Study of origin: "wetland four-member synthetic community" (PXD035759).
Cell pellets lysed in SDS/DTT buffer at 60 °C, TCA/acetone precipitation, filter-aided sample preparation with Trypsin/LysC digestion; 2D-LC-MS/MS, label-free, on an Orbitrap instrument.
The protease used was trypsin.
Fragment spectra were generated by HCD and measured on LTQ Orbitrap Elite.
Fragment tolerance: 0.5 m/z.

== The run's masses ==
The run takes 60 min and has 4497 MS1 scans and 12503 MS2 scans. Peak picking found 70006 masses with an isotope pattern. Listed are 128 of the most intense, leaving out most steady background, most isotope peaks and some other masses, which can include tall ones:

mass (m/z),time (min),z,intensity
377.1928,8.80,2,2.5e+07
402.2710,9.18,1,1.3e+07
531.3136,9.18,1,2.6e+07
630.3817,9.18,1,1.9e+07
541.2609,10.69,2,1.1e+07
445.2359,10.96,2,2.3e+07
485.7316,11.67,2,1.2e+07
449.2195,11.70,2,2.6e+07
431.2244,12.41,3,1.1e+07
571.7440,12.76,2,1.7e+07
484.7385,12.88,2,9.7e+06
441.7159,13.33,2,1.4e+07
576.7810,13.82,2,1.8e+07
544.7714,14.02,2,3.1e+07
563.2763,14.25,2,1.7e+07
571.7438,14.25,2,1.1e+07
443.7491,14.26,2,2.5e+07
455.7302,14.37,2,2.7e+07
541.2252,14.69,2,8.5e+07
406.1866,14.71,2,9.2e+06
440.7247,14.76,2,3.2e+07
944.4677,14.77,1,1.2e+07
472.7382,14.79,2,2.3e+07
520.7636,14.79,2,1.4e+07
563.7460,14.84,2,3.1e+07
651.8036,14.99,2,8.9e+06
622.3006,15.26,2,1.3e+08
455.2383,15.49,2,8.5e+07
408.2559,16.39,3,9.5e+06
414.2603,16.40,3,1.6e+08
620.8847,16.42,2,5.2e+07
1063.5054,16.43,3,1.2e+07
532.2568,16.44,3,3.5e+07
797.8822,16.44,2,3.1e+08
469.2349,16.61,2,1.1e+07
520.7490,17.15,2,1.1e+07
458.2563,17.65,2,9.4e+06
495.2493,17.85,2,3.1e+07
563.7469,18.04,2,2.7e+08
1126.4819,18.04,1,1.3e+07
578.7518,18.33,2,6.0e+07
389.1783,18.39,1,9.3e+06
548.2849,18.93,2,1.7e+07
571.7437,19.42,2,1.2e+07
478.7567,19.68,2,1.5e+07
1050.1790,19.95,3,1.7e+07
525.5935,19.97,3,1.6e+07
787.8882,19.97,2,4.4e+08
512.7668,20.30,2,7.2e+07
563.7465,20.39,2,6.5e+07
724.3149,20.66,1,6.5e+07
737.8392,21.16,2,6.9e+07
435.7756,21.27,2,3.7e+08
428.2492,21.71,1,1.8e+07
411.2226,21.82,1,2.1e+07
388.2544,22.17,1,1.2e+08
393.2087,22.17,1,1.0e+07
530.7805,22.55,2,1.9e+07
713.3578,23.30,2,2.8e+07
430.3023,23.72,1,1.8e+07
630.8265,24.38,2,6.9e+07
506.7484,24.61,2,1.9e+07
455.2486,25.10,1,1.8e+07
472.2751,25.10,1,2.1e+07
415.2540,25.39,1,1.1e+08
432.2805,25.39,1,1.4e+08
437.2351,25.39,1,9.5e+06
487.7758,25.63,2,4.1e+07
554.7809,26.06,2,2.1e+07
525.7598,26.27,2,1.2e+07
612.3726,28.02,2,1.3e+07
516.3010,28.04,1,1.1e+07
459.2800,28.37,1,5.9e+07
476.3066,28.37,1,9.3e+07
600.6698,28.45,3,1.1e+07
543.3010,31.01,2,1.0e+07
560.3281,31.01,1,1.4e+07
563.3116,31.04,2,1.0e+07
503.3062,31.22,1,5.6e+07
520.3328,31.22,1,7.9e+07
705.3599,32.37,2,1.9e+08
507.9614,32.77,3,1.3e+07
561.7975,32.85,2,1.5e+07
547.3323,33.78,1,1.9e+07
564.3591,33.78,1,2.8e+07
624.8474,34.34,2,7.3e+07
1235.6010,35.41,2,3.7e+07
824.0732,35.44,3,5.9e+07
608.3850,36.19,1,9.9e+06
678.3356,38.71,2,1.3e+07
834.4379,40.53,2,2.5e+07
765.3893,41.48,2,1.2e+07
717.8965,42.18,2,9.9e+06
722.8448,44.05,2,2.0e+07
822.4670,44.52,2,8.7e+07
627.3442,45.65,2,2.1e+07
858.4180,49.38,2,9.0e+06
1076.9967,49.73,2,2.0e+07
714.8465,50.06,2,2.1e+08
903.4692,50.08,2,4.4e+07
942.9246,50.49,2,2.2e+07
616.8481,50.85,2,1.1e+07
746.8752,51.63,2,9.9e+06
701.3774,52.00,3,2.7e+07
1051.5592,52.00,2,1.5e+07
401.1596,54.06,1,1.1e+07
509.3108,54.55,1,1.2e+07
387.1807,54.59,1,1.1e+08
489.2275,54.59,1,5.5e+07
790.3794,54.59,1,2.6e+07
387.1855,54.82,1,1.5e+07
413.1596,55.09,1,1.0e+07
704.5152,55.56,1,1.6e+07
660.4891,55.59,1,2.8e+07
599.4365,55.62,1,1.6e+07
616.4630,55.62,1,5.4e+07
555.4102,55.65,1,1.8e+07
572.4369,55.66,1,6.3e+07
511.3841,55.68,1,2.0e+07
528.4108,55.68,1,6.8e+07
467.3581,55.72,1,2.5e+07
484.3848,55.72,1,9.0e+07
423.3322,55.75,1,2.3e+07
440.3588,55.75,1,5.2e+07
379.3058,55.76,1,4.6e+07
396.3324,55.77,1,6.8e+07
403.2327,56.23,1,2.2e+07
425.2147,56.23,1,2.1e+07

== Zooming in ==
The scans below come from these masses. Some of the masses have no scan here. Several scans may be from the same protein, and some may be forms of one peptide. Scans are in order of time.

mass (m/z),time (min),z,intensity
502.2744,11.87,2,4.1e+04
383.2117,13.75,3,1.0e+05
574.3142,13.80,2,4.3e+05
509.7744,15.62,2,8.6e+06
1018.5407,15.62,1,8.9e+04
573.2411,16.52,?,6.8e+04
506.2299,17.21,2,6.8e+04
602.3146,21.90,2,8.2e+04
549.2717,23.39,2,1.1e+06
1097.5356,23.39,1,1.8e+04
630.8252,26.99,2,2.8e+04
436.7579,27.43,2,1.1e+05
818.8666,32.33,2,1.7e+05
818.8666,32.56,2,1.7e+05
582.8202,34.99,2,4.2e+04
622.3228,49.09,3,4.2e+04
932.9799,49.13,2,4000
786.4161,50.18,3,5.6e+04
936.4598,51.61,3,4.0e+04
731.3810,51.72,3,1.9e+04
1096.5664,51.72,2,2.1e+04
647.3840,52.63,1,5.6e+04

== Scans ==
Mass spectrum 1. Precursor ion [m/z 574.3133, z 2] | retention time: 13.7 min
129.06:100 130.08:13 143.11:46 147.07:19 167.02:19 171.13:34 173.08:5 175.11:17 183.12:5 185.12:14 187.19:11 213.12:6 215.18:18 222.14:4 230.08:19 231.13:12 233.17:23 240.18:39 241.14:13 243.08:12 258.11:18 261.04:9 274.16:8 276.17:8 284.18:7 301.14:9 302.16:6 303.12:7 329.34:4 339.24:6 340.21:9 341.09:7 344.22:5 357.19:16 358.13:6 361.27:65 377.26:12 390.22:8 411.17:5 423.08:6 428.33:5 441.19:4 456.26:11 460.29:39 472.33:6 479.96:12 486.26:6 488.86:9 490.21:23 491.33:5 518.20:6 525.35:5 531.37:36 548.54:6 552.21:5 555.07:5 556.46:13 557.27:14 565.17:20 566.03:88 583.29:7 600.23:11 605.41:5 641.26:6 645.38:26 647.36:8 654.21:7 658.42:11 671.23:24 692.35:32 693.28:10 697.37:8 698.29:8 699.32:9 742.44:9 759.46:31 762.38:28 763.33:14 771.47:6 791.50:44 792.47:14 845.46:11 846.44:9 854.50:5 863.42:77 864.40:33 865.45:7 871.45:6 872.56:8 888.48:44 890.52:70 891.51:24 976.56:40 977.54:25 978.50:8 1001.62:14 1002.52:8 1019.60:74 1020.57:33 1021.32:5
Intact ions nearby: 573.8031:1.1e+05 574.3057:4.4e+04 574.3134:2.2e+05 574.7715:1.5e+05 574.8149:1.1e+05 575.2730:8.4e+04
Proposed peptide: KQ[+0.9840]VVSDLTEK
Conf.: 99%
Alternative assignments: none found
Marked peaks:
- 147.07: y1
- 276.17: y2
- 377.26: y3
- 490.21: y4
- 605.41: y5
- 692.35: y6
- 791.50: y7
- 890.52: y8
- 1019.60: y9
- 258.11: b2
- 357.19: b3
- 456.26: b4
- 658.42: b6
- 771.47: b7
- 872.56: b8
- 1001.62: b9
- 129.06: y1-H2O
- 472.33: y4-H2O
- 240.18: b2-H2O
- 339.24: b3-H2O
- 340.21: b3-NH3
- 525.35: b5-H2O
- 641.26: b6-NH3
- 854.50: b8-H2O
- 329.34: a3
- 428.33: a4
- 491.33: y4 isotope
- 693.28: y6 isotope
- 792.47: y7 isotope
- 891.51: y8 isotope
- 1020.57: y9 isotope

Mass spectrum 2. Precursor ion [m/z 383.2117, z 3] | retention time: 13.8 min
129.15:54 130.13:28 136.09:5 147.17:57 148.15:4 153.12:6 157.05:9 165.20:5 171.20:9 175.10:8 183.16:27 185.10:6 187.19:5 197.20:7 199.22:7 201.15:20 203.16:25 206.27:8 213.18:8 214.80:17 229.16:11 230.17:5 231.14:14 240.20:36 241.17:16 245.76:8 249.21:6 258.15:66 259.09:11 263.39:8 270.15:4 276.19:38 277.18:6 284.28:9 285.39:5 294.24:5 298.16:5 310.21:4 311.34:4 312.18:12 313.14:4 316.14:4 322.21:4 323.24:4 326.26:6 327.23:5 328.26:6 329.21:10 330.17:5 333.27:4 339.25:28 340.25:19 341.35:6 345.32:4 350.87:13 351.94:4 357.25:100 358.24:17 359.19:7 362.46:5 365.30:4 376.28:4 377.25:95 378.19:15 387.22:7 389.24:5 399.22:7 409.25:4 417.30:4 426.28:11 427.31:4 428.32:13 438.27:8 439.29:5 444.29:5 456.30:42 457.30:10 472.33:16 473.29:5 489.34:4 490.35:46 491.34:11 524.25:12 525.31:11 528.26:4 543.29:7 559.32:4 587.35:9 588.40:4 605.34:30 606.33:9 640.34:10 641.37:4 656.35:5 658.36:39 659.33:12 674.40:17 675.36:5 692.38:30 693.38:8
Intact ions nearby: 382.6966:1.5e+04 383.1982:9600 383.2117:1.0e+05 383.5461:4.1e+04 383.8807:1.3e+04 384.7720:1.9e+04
Same neutral mass as scan 1, at another charge and at about the same time. The peaks in common include scan 1's b4, b6, y1, y2, y3, y4, y5 and y6.
Proposed peptide: KQ[+0.9840]VVSDLTEK
Conf.: 98%
Alternative assignments: none found
Marked peaks:
- 147.17: y1
- 276.19: y2
- 377.25: y3
- 490.35: y4
- 245.76: y4++
- 605.34: y5
- 692.38: y6
- 258.15: b2
- 357.25: b3
- 456.30: b4
- 543.29: b5
- 658.36: b6
- 129.15: y1-H2O
- 472.33: y4-H2O
- 240.20: b2-H2O
- 339.25: b3-H2O
- 438.27: b4-H2O
- 640.34: b6-H2O
- 329.21: a3
- 358.24: b3 isotope
- 378.19: y3 isotope
- 457.30: b4 isotope
- 491.34: y4 isotope
- 606.33: y5 isotope
- 659.33: b6 isotope
- 693.38: y6 isotope

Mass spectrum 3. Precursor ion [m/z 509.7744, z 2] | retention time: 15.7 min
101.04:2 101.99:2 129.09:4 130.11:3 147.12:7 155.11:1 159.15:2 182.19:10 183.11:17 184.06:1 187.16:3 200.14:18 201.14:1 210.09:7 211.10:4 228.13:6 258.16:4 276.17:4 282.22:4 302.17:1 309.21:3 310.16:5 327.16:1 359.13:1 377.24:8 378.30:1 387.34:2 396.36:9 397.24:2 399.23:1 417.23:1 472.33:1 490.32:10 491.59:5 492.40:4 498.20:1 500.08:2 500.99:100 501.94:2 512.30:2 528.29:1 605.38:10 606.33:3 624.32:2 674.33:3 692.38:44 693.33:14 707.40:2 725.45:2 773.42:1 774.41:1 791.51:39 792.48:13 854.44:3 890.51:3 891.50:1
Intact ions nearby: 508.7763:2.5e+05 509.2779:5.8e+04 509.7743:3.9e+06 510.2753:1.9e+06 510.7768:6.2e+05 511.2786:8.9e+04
Compared with scan 1, the neutral mass is about 129.08 Da lighter. Recurring here: that scan's y1, y2, y3, y4, y5, y6, y7 and y8. Moved by the same mass: scan 1's b3 to 228.13 (b2 here).
Proposed peptide: QVVSDLTEK
Conf.: 99%
Alternative assignments: none found
Marked peaks:
- 147.12: y1
- 276.17: y2
- 377.24: y3
- 490.32: y4
- 605.38: y5
- 692.38: y6
- 791.51: y7
- 890.51: y8
- 228.13: b2
- 129.09: y1-H2O
- 258.16: y2-H2O
- 674.33: y6-H2O
- 210.09: b2-H2O
- 309.21: b3-H2O
- 310.16: b3-NH3
- 624.32: b6-H2O
- 725.45: b7-H2O
- 854.44: b8-H2O
- 200.14: a2
- 396.36: y7++ or b4-H2O
- 500.99: prec-H2O++
- 378.30: y3 isotope
- 606.33: y5 isotope
- 693.33: y6 isotope
- 792.48: y7 isotope
- 891.50: y8 isotope

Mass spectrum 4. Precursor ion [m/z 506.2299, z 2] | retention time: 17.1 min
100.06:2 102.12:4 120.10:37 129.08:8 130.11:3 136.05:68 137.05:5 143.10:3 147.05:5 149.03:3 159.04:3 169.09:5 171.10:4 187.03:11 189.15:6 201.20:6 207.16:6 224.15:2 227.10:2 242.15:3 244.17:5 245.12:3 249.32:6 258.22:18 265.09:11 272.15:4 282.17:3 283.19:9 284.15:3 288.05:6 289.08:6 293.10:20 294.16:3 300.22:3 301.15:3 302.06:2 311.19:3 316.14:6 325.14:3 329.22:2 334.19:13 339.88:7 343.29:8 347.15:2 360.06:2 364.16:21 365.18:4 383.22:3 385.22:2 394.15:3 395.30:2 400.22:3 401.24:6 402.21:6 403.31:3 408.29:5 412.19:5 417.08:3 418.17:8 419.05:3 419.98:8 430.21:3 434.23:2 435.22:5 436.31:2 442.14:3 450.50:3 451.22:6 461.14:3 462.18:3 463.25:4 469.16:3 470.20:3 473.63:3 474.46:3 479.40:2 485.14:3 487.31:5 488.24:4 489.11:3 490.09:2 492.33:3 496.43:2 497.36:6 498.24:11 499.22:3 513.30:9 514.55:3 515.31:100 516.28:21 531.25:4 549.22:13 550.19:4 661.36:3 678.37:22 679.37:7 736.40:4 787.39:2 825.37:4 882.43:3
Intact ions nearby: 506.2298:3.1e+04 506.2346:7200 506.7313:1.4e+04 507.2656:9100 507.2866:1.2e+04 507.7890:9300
Proposed peptide: EGFYPERN
Conf.: 99%
Alternative assignments: none found
Marked peaks:
- 289.08: y2
- 418.17: y3
- 515.31: y4
- 258.22: y4++
- 678.37: y5
- 825.37: y6
- 882.43: y7
- 187.03: b2
- 334.19: b3
- 272.15: y2-NH3
- 400.22: y3-H2O
- 169.09: b2-H2O
- 316.14: b3-H2O
- 102.12: a1
- 159.04: a2
- 120.10: F immonium
- 136.05: Y immonium
- 419.05: y3 isotope
- 516.28: y4 isotope
- 679.37: y5 isotope

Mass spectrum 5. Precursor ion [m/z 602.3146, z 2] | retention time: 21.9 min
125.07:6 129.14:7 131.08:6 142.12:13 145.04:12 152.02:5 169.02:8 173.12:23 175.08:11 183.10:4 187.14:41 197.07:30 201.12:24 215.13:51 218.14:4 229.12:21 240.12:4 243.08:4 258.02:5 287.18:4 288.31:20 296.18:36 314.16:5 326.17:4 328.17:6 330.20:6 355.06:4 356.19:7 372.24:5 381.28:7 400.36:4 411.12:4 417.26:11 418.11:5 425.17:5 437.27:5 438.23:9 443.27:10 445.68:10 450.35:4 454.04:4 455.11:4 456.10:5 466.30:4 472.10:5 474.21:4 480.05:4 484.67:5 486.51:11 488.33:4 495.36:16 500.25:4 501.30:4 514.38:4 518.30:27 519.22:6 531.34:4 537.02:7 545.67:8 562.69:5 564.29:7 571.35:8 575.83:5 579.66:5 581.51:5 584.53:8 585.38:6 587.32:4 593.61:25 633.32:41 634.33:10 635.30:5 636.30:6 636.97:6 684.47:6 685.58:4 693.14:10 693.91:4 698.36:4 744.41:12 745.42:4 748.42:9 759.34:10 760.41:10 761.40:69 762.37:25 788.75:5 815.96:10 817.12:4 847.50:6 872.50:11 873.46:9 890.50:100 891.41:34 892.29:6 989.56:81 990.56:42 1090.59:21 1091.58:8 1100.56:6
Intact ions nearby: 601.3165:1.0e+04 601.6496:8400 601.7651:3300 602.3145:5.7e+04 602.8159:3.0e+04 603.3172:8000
Proposed peptide: LTVEQDTELR
Conf.: 99%
Alternative assignments: none found
Marked peaks:
- 175.08: y1
- 288.31: y2
- 417.26: y3
- 518.30: y4
- 633.32: y5
- 761.40: y6
- 890.50: y7
- 445.68: y7++
- 989.56: y8
- 495.36: y8++
- 1090.59: y9
- 215.13: b2
- 314.16: b3
- 443.27: b4
- 571.35: b5
- 501.30: y4-NH3
- 744.41: y6-NH3
- 872.50: y7-H2O
- 486.51: y8-H2O++
- 197.07: b2-H2O
- 296.18: b3-H2O
- 425.17: b4-H2O
- 187.14: a2
- 593.61: prec-H2O++
- 519.22: y4 isotope
- 634.33: y5 isotope
- 745.42: y6-NH3 isotope
- 762.37: y6 isotope
- 891.41: y7 isotope
- 990.56: y8 isotope
- 1091.58: y9 isotope

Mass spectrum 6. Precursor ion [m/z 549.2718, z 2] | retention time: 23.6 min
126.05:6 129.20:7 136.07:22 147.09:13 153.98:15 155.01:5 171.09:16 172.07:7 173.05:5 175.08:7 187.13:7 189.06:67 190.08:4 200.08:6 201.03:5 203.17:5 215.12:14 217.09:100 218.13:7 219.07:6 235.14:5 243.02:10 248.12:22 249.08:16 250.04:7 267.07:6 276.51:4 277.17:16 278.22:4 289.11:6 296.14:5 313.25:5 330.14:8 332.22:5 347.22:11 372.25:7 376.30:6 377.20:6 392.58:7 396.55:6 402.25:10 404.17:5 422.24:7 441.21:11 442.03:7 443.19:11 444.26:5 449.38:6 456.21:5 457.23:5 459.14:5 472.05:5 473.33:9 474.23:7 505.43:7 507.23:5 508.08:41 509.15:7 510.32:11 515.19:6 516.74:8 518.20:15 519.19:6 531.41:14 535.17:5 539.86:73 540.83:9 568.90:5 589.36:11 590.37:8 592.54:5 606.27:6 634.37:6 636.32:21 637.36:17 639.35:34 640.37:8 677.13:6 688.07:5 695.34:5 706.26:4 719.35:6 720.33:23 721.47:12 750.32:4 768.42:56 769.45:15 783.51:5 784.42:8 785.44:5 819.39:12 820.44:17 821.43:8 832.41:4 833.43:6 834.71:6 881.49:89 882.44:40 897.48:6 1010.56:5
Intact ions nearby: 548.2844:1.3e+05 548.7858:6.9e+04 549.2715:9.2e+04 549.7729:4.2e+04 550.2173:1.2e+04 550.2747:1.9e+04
Proposed peptide: SELEEYVTK
Conf.: 99%
Alternative assignments: none found
Marked peaks:
- 147.09: y1
- 248.12: y2
- 347.22: y3
- 510.32: y4
- 639.35: y5
- 768.42: y6
- 881.49: y7
- 1010.56: y8
- 217.09: b2
- 330.14: b3
- 459.14: b4
- 832.41: b7-H2O
- 189.06: a2
- 441.21: b4-H2O or y7++
- 539.86: prec-H2O++
- 136.07: Y immonium
- 640.37: y5 isotope
- 769.45: y6 isotope
- 882.44: y7 isotope

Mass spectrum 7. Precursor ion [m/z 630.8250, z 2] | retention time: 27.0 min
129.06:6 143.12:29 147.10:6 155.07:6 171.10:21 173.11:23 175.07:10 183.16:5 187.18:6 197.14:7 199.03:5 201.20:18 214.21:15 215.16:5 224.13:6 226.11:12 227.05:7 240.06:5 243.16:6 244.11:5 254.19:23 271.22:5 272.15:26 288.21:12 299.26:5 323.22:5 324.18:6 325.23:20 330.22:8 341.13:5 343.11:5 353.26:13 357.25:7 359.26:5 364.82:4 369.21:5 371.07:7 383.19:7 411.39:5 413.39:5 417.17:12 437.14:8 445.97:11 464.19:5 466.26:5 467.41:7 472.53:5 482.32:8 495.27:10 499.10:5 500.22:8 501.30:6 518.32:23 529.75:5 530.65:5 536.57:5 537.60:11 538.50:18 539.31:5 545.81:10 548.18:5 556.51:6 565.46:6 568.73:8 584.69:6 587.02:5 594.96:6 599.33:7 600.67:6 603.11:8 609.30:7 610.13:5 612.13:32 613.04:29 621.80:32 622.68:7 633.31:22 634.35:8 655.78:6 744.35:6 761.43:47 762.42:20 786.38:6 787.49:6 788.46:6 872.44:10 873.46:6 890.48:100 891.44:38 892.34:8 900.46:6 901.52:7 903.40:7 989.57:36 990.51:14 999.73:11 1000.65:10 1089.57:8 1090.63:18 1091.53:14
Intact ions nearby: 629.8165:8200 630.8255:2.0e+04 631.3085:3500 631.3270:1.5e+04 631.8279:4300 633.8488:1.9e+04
Against scan 5, the neutral mass is about 57.02 Da heavier. Recurring here: that scan's y4, y5, y6, y7, y7++, y8, y8++ and y9. Shifted by that mass: scan 5's b2 to 272.15 (b3 here).
Proposed peptide: GLTVEQDTELR
Conf.: 99%
Alternative assignments: none found
Marked peaks:
- 175.07: y1
- 288.21: y2
- 417.17: y3
- 518.32: y4
- 633.31: y5
- 761.43: y6
- 890.48: y7
- 445.97: y7++
- 989.57: y8
- 495.27: y8++
- 1090.63: y9
- 545.81: y9++
- 171.10: b2
- 272.15: b3
- 271.22: y2-NH3
- 744.35: y6-NH3
- 872.44: y7-H2O
- 254.19: b3-H2O
- 353.26: b4-H2O
- 482.32: b5-H2O
- 143.12: a2
- 621.80: prec-H2O++
- 634.35: y5 isotope
- 762.42: y6 isotope
- 891.44: y7 isotope
- 990.51: y8 isotope
- 1091.53: y9 isotope

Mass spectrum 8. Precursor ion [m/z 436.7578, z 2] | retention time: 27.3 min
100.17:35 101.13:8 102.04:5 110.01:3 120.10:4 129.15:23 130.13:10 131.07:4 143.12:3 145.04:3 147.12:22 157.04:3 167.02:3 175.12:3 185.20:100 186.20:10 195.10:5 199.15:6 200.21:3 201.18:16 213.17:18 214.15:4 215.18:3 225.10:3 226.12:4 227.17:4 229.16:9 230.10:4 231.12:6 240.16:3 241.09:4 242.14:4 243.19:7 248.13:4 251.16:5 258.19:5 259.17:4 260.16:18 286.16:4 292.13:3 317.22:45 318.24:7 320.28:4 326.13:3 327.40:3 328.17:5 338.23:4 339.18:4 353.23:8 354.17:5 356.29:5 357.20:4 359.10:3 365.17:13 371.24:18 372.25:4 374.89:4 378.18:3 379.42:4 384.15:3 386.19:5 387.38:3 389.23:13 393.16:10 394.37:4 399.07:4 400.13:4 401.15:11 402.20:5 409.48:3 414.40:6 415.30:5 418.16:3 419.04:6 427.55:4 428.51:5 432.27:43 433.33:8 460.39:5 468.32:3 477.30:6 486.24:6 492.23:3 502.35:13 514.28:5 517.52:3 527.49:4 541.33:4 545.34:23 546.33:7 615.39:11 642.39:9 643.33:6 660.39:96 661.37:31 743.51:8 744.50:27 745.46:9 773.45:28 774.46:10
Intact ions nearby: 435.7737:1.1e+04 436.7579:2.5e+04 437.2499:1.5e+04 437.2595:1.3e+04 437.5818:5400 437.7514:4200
Proposed peptide: VIDLDGIK
Conf.: 99%
Alternative assignments: none found
Marked peaks:
- 147.12: y1
- 260.16: y2
- 317.22: y3
- 432.27: y4
- 545.34: y5
- 660.39: y6
- 773.45: y7
- 213.17: b2
- 328.17: b3
- 129.15: y1-H2O
- 243.19: y2-NH3
- 642.39: y6-H2O
- 195.10: b2-H2O
- 185.20: a2
- 433.33: y4 isotope
- 546.33: y5 isotope
- 661.37: y6 isotope
- 774.46: y7 isotope

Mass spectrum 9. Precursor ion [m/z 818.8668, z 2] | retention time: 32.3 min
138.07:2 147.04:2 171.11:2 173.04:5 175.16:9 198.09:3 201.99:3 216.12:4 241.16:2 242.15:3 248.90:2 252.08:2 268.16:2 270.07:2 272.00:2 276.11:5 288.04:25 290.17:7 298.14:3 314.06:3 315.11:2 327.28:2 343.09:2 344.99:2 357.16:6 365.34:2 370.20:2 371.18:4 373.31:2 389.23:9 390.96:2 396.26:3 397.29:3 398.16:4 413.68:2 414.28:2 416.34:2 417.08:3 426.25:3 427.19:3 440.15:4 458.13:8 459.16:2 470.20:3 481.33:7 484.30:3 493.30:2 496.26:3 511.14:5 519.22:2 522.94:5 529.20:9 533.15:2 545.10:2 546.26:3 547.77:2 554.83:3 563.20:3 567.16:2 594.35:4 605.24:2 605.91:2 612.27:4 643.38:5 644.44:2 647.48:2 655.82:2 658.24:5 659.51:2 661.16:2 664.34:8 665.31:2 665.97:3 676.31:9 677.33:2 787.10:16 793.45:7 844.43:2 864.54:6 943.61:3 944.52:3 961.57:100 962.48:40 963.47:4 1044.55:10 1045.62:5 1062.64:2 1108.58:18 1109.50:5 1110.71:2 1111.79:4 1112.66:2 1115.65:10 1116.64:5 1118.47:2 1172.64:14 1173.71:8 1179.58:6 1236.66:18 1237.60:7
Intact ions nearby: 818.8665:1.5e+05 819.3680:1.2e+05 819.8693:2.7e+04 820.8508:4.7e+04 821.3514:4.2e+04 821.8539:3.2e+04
Proposed peptide: DGDLGAM[+15.9949]PAEQFVDR
Conf.: 99%
Alternative assignments: none found
Marked peaks:
- 175.16: y1
- 290.17: y2
- 389.23: y3
- 664.34: y5
- 793.45: y6
- 864.54: y7
- 961.57: y8
- 1108.58: y9
- 554.83: y9++
- 1179.58: y10
- 1236.66: y11
- 173.04: b2
- 288.04: b3
- 458.13: b5
- 529.20: b6
- 676.31: b7
- 844.43: b9
- 270.07: b3-H2O
- 440.15: b5-H2O
- 658.24: b7-H2O
- 459.16: b5 isotope
- 665.31: y5 isotope
- 677.33: b7 isotope
- 962.48: y8 isotope
- 1109.50: y9 isotope
- 1237.60: y11 isotope

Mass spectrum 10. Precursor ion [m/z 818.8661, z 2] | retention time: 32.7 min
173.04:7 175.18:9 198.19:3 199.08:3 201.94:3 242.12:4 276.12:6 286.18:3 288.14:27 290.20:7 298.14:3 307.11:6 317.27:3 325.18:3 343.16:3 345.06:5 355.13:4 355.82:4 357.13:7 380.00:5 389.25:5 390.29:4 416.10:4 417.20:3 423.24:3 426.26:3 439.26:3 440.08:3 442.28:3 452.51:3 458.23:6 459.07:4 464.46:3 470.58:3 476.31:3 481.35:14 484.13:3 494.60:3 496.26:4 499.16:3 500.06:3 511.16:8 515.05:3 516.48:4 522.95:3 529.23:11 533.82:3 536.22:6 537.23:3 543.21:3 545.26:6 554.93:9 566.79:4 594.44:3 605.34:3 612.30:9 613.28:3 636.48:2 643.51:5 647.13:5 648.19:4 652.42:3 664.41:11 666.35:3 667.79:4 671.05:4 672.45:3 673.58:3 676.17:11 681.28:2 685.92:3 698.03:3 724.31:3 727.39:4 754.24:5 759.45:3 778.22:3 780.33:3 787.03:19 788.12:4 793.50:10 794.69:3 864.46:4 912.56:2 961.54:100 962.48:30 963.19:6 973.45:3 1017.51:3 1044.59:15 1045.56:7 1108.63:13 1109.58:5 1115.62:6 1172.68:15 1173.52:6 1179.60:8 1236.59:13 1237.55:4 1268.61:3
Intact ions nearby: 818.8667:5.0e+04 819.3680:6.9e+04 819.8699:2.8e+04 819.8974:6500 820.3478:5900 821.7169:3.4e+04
Same precursor as scan 9 and at about the same time. The peaks in common include scan 9's y5, y6, y7, y8, y9, y9++, y10 and y11.
Proposed peptide: DGDLGAM[+15.9949]PAEQFVDR
Conf.: 99%
Alternative assignments: none found
Marked peaks:
- 175.18: y1
- 290.20: y2
- 389.25: y3
- 664.41: y5
- 793.50: y6
- 864.46: y7
- 961.54: y8
- 481.35: y8++
- 1108.63: y9
- 554.93: y9++
- 1179.60: y10
- 1236.59: y11
- 173.04: b2
- 288.14: b3
- 458.23: b5
- 529.23: b6
- 676.17: b7
- 973.45: b10
- 794.69: y6 isotope
- 962.48: y8 isotope
- 1109.58: y9 isotope
- 1237.55: y11 isotope

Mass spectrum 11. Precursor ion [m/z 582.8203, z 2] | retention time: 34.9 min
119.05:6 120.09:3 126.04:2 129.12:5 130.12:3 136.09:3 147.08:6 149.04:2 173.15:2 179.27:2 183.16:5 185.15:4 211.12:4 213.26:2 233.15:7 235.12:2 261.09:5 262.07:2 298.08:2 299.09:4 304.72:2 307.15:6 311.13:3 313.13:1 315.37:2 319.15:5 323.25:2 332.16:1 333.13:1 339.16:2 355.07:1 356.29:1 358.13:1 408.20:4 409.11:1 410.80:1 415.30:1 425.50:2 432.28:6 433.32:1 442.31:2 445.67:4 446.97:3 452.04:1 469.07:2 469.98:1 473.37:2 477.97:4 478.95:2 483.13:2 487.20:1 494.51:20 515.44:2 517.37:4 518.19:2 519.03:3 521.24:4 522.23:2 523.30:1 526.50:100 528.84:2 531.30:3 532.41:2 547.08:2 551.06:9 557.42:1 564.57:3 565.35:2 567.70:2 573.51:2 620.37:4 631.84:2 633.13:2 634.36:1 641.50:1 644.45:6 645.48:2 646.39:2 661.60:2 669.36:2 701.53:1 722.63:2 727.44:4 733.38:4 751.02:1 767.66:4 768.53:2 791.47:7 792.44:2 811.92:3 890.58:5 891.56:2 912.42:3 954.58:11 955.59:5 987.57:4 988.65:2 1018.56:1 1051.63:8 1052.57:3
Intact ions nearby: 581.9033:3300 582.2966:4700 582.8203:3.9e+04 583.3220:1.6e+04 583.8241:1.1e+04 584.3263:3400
Proposed peptide: IPYM[+15.9949]LVIGDK
Conf.: 99%
Alternative assignments: none found
Marked peaks:
- 147.08: y1
- 319.15: y3
- 432.28: y4
- 531.30: y5
- 644.45: y6
- 791.47: y7
- 954.58: y8
- 1051.63: y9
- 526.50: y9++
- 211.12: b2
- 521.24: b4
- 733.38: b6
- 129.12: y1-H2O
- 183.16: a2
- 136.09: Y immonium
- 433.32: y4 isotope
- 522.23: b4 isotope
- 645.48: y6 isotope
- 792.44: y7 isotope
- 955.59: y8 isotope
- 1052.57: y9 isotope

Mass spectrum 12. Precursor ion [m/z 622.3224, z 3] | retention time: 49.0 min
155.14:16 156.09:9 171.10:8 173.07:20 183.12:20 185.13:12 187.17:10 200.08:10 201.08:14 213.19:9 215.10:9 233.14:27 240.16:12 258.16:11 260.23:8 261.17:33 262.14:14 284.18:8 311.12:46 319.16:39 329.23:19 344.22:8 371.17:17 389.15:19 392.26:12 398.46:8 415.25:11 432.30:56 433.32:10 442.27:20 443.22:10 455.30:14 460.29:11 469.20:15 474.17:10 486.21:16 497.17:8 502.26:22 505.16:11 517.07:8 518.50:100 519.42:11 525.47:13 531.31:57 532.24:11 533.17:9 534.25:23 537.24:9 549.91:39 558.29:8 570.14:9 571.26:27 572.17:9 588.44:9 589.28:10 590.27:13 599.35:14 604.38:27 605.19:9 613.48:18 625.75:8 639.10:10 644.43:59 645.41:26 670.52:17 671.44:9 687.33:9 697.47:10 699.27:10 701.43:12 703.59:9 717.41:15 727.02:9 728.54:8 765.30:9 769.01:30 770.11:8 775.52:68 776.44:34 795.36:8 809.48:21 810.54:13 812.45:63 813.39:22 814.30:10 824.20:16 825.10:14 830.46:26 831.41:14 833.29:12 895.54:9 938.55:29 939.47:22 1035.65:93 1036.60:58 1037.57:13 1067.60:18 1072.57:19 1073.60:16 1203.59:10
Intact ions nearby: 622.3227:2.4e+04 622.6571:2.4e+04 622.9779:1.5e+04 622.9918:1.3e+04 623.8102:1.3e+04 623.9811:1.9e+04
Against scan 11, the neutral mass is about 700.32 Da heavier. Shared peaks include that scan's y3, y4, y5 and y6.
Proposed peptide: EAQMEKIPYMLVIGDK
Conf.: 99%
Alternative assignments: none found
Marked peaks:
- 262.14: y2
- 319.16: y3
- 432.30: y4
- 531.31: y5
- 644.43: y6
- 775.52: y7
- 938.55: y8
- 1035.65: y9
- 518.50: y9++
- 639.10: y11++
- 703.59: y12++
- 769.01: y13++
- 201.08: b2
- 329.23: b3
- 460.29: b4
- 589.28: b5
- 830.46: b7
- 415.25: y4-NH3
- 183.12: b2-H2O
- 311.12: b3-H2O
- 442.27: b4-H2O
- 571.26: b5-H2O
- 812.45: b7-H2O
- 1072.57: b9-H2O
- 1203.59: b10-H2O
- 717.41: b6 or b12++
- 433.32: y4 isotope
- 532.24: y5 isotope
- 572.17: b5-H2O isotope
- 645.41: y6 isotope
- 776.44: y7 isotope
- 831.41: b7 isotope
- 939.47: y8 isotope
- 1036.60: y9 isotope
- 1073.60: b9-H2O isotope

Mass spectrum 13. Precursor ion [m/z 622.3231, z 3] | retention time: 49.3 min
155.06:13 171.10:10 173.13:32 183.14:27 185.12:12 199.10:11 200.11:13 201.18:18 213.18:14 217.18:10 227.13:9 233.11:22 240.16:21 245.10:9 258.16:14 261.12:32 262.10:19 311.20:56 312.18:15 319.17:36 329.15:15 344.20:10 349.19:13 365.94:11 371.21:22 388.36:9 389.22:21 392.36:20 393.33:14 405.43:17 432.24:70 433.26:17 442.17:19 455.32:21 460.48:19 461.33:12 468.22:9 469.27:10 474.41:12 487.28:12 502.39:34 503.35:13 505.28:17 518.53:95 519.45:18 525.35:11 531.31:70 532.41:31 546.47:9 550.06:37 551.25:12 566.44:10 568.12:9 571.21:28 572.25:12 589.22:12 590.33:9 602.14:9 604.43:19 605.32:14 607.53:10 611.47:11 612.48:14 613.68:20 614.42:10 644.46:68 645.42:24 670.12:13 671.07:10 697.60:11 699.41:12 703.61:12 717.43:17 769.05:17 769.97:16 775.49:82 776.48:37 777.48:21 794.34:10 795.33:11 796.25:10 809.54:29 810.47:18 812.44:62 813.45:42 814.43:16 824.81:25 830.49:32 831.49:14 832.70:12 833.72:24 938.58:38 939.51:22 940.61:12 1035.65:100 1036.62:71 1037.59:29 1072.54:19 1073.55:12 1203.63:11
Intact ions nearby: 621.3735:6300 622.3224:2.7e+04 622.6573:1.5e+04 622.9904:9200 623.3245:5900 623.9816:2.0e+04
Same precursor as scan 12 and at about the same time. Shared peaks include scan 12's y5, y6, y7, y8, y9, y9++, y12++ and y13++.
Proposed peptide: EAQMEKIPYMLVIGDK
Conf.: 99%
Alternative assignments: none found
Marked peaks:
- 319.17: y3
- 432.24: y4
- 531.31: y5
- 644.46: y6
- 775.49: y7
- 938.58: y8
- 1035.65: y9
- 518.53: y9++
- 703.61: y12++
- 769.05: y13++
- 201.18: b2
- 329.15: b3
- 589.22: b5
- 830.49: b7
- 611.47: b10++
- 183.14: b2-H2O
- 311.20: b3-H2O
- 699.41: b6-H2O
- 812.44: b7-H2O
- 1072.54: b9-H2O
- 1203.63: b10-H2O
- 173.13: a2
- 717.43: b6 or b12++
- 433.26: y4 isotope
- 532.41: y5 isotope
- 645.42: y6 isotope
- 776.48: y7 isotope
- 813.45: b7-H2O isotope
- 831.49: b7 isotope
- 939.51: y8 isotope
- 1036.62: y9 isotope
- 1073.55: b9-H2O isotope

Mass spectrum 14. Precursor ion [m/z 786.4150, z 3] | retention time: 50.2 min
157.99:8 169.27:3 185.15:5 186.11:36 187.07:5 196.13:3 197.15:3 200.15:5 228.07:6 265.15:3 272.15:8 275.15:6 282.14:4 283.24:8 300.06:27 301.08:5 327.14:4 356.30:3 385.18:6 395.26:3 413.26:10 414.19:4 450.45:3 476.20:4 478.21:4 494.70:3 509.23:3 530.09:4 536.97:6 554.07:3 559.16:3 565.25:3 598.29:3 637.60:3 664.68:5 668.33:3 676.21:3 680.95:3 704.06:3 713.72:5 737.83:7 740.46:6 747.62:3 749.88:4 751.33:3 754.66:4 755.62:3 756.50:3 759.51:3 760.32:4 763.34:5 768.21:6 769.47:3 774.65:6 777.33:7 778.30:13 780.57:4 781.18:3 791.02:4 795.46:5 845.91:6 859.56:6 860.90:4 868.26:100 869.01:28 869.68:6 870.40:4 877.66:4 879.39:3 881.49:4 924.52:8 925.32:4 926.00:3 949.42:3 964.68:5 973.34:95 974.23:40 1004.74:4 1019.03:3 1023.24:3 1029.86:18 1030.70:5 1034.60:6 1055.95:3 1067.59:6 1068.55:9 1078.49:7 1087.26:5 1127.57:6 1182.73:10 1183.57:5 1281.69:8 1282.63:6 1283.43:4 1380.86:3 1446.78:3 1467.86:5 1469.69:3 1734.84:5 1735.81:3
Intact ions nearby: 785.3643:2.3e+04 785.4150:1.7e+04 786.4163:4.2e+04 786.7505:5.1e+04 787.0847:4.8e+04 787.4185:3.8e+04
Proposed peptide: NANLPLPGLSVVDGELTYNDKK
Conf.: 99%
Alternative assignments: none found
Marked peaks:
- 275.15: y2
- 881.49: y7
- 1067.59: y9
- 1182.73: y10
- 1281.69: y11
- 1380.86: y12
- 1467.86: y13
- 791.02: y14++
- 1734.84: y16
- 868.26: y16++
- 924.52: y17++
- 973.34: y18++
- 1029.86: y19++
- 186.11: b2
- 300.06: b3
- 413.26: b4
- 777.33: b8
- 795.46: b16++
- 282.14: b3-H2O
- 283.24: b3-NH3
- 395.26: b4-H2O
- 759.51: b8-H2O
- 272.15: a3
- 414.19: b4 isotope
- 1183.57: y10 isotope
- 1282.63: y11 isotope
- 1735.81: y16 isotope

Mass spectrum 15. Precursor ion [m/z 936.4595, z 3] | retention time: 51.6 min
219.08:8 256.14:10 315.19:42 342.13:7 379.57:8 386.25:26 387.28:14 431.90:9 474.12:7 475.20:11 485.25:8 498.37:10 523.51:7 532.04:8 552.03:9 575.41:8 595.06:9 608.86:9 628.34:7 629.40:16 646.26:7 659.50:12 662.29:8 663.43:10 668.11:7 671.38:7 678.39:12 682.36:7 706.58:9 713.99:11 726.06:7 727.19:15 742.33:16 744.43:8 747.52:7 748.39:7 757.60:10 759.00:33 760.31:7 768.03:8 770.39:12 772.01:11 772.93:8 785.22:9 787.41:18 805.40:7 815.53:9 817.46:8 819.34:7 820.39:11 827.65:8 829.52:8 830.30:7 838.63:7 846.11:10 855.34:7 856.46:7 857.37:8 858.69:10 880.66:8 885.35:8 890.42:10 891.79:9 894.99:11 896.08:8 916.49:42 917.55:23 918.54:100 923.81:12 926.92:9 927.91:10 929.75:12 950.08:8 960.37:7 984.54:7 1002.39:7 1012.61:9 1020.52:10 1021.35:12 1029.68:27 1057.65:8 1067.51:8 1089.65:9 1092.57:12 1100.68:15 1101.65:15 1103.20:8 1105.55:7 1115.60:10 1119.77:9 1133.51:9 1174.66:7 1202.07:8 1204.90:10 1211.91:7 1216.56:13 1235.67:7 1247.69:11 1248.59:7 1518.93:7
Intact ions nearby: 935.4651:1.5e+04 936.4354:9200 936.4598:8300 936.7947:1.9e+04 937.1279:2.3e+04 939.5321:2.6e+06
Proposed peptide: ESGLELDEFLTGPTAM[+15.9949]AISSADAVAPAK
Conf.: 99%
Alternative assignments: none found
Marked peaks:
- 315.19: y3
- 386.25: y4
- 485.25: y5
- 671.38: y7
- 742.33: y8
- 829.52: y9
- 916.49: y10
- 1029.68: y11
- 1100.68: y12
- 1247.69: y13
- 759.00: y16++
- 787.41: y17++
- 629.40: b6
- 744.43: b7
- 1020.52: b9
- 1133.51: b10
- 1012.61: y11-NH3
- 256.14: b3-H2O
- 498.37: b5-H2O
- 855.34: b8-H2O
- 1115.60: b10-H2O
- 1216.56: b11-H2O
- 772.01: b15-H2O++
- 1105.55: a10
- 917.55: y10 isotope
- 1248.59: y13 isotope

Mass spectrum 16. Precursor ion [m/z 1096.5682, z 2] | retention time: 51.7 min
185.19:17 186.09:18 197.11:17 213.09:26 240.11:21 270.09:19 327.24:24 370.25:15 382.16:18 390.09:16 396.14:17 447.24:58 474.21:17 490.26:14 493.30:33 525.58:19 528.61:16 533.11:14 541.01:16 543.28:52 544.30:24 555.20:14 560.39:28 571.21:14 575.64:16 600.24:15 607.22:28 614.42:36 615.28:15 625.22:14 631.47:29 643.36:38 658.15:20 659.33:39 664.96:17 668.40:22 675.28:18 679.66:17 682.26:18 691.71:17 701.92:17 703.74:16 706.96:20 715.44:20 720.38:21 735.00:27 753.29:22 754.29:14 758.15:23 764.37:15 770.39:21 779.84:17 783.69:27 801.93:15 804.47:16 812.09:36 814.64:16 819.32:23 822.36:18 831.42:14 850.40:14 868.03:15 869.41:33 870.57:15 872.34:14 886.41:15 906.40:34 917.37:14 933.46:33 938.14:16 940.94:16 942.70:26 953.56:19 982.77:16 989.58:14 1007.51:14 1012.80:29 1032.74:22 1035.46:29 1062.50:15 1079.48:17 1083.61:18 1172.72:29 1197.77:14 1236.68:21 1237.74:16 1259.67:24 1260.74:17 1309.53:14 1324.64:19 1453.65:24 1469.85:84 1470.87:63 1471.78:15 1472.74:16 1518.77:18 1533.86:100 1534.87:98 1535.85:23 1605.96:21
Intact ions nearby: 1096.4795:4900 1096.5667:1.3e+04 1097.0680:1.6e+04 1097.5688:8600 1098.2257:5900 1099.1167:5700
Proposed peptide: VLGGFNAPISGFVNVLNGNM[+15.9949]R
Conf.: 99%
Alternative assignments: none found
Marked peaks:
- 493.30: y4
- 607.22: y5
- 720.38: y6
- 819.32: y7
- 933.46: y8
- 1236.68: y11
- 1533.86: y14
- 213.09: b2
- 270.09: b3
- 327.24: b4
- 474.21: b5
- 659.33: b7
- 869.41: b9
- 1259.67: b13
- 1472.74: b15
- 571.21: b6-NH3
- 185.19: a2
- 560.39: a6
- 870.57: b9 isotope
- 1237.74: y11 isotope
- 1260.74: b13 isotope
- 1534.87: y14 isotope

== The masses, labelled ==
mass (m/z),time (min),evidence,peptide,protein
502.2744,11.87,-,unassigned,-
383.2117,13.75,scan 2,KQ[+0.9840]VVSDLTEK,rplJ
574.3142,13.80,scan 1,KQ[+0.9840]VVSDLTEK,rplJ
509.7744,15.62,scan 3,QVVSDLTEK,rplJ
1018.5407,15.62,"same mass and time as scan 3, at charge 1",QVVSDLTEK,rplJ
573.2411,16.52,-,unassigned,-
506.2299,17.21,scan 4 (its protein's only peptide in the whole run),EGFYPERN,Tail Collar domain protein (B8I654) (rests on one peptide)
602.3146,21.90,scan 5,LTVEQDTELR,rplJ
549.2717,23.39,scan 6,SELEEYVTK,thrS
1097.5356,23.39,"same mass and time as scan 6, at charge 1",SELEEYVTK,thrS
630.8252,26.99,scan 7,GLTVEQDTELR,rplJ
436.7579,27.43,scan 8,VIDLDGIK,rplJ
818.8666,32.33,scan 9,DGDLGAM[+15.9949]PAEQFVDR,thrS
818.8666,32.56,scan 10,DGDLGAM[+15.9949]PAEQFVDR,thrS
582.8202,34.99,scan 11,IPYM[+15.9949]LVIGDK,thrS
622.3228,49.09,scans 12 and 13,EAQMEKIPYMLVIGDK,thrS
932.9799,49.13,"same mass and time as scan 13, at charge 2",EAQMEKIPYMLVIGDK,thrS
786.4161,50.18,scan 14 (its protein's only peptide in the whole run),NANLPLPGLSVVDGELTYNDKK,SMC domain protein (B8I143) (rests on one peptide)
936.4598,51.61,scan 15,ESGLELDEFLTGPTAM[+15.9949]AISSADAVAPAK,rplJ
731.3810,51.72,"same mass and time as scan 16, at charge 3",VLGGFNAPISGFVNVLNGNM[+15.9949]R,rplJ
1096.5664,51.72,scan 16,VLGGFNAPISGFVNVLNGNM[+15.9949]R,rplJ
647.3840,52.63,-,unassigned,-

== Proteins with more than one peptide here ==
- Scans 1, 2, 3, 5, 7, 8, 15 and 16: 7 peptides of Large ribosomal subunit protein uL10 (rplJ, B8I5N0). These scans cover residues 11-20, 34-44, 68-95, 118-125 and 140-160 of its 176 residues.
- Scans 6, 9, 10, 11, 12 and 13: 4 peptides of Threonine--tRNA ligase (thrS, B8I1C9). These scans cover residues 226-234, 592-607 and 621-635 of its 645 residues.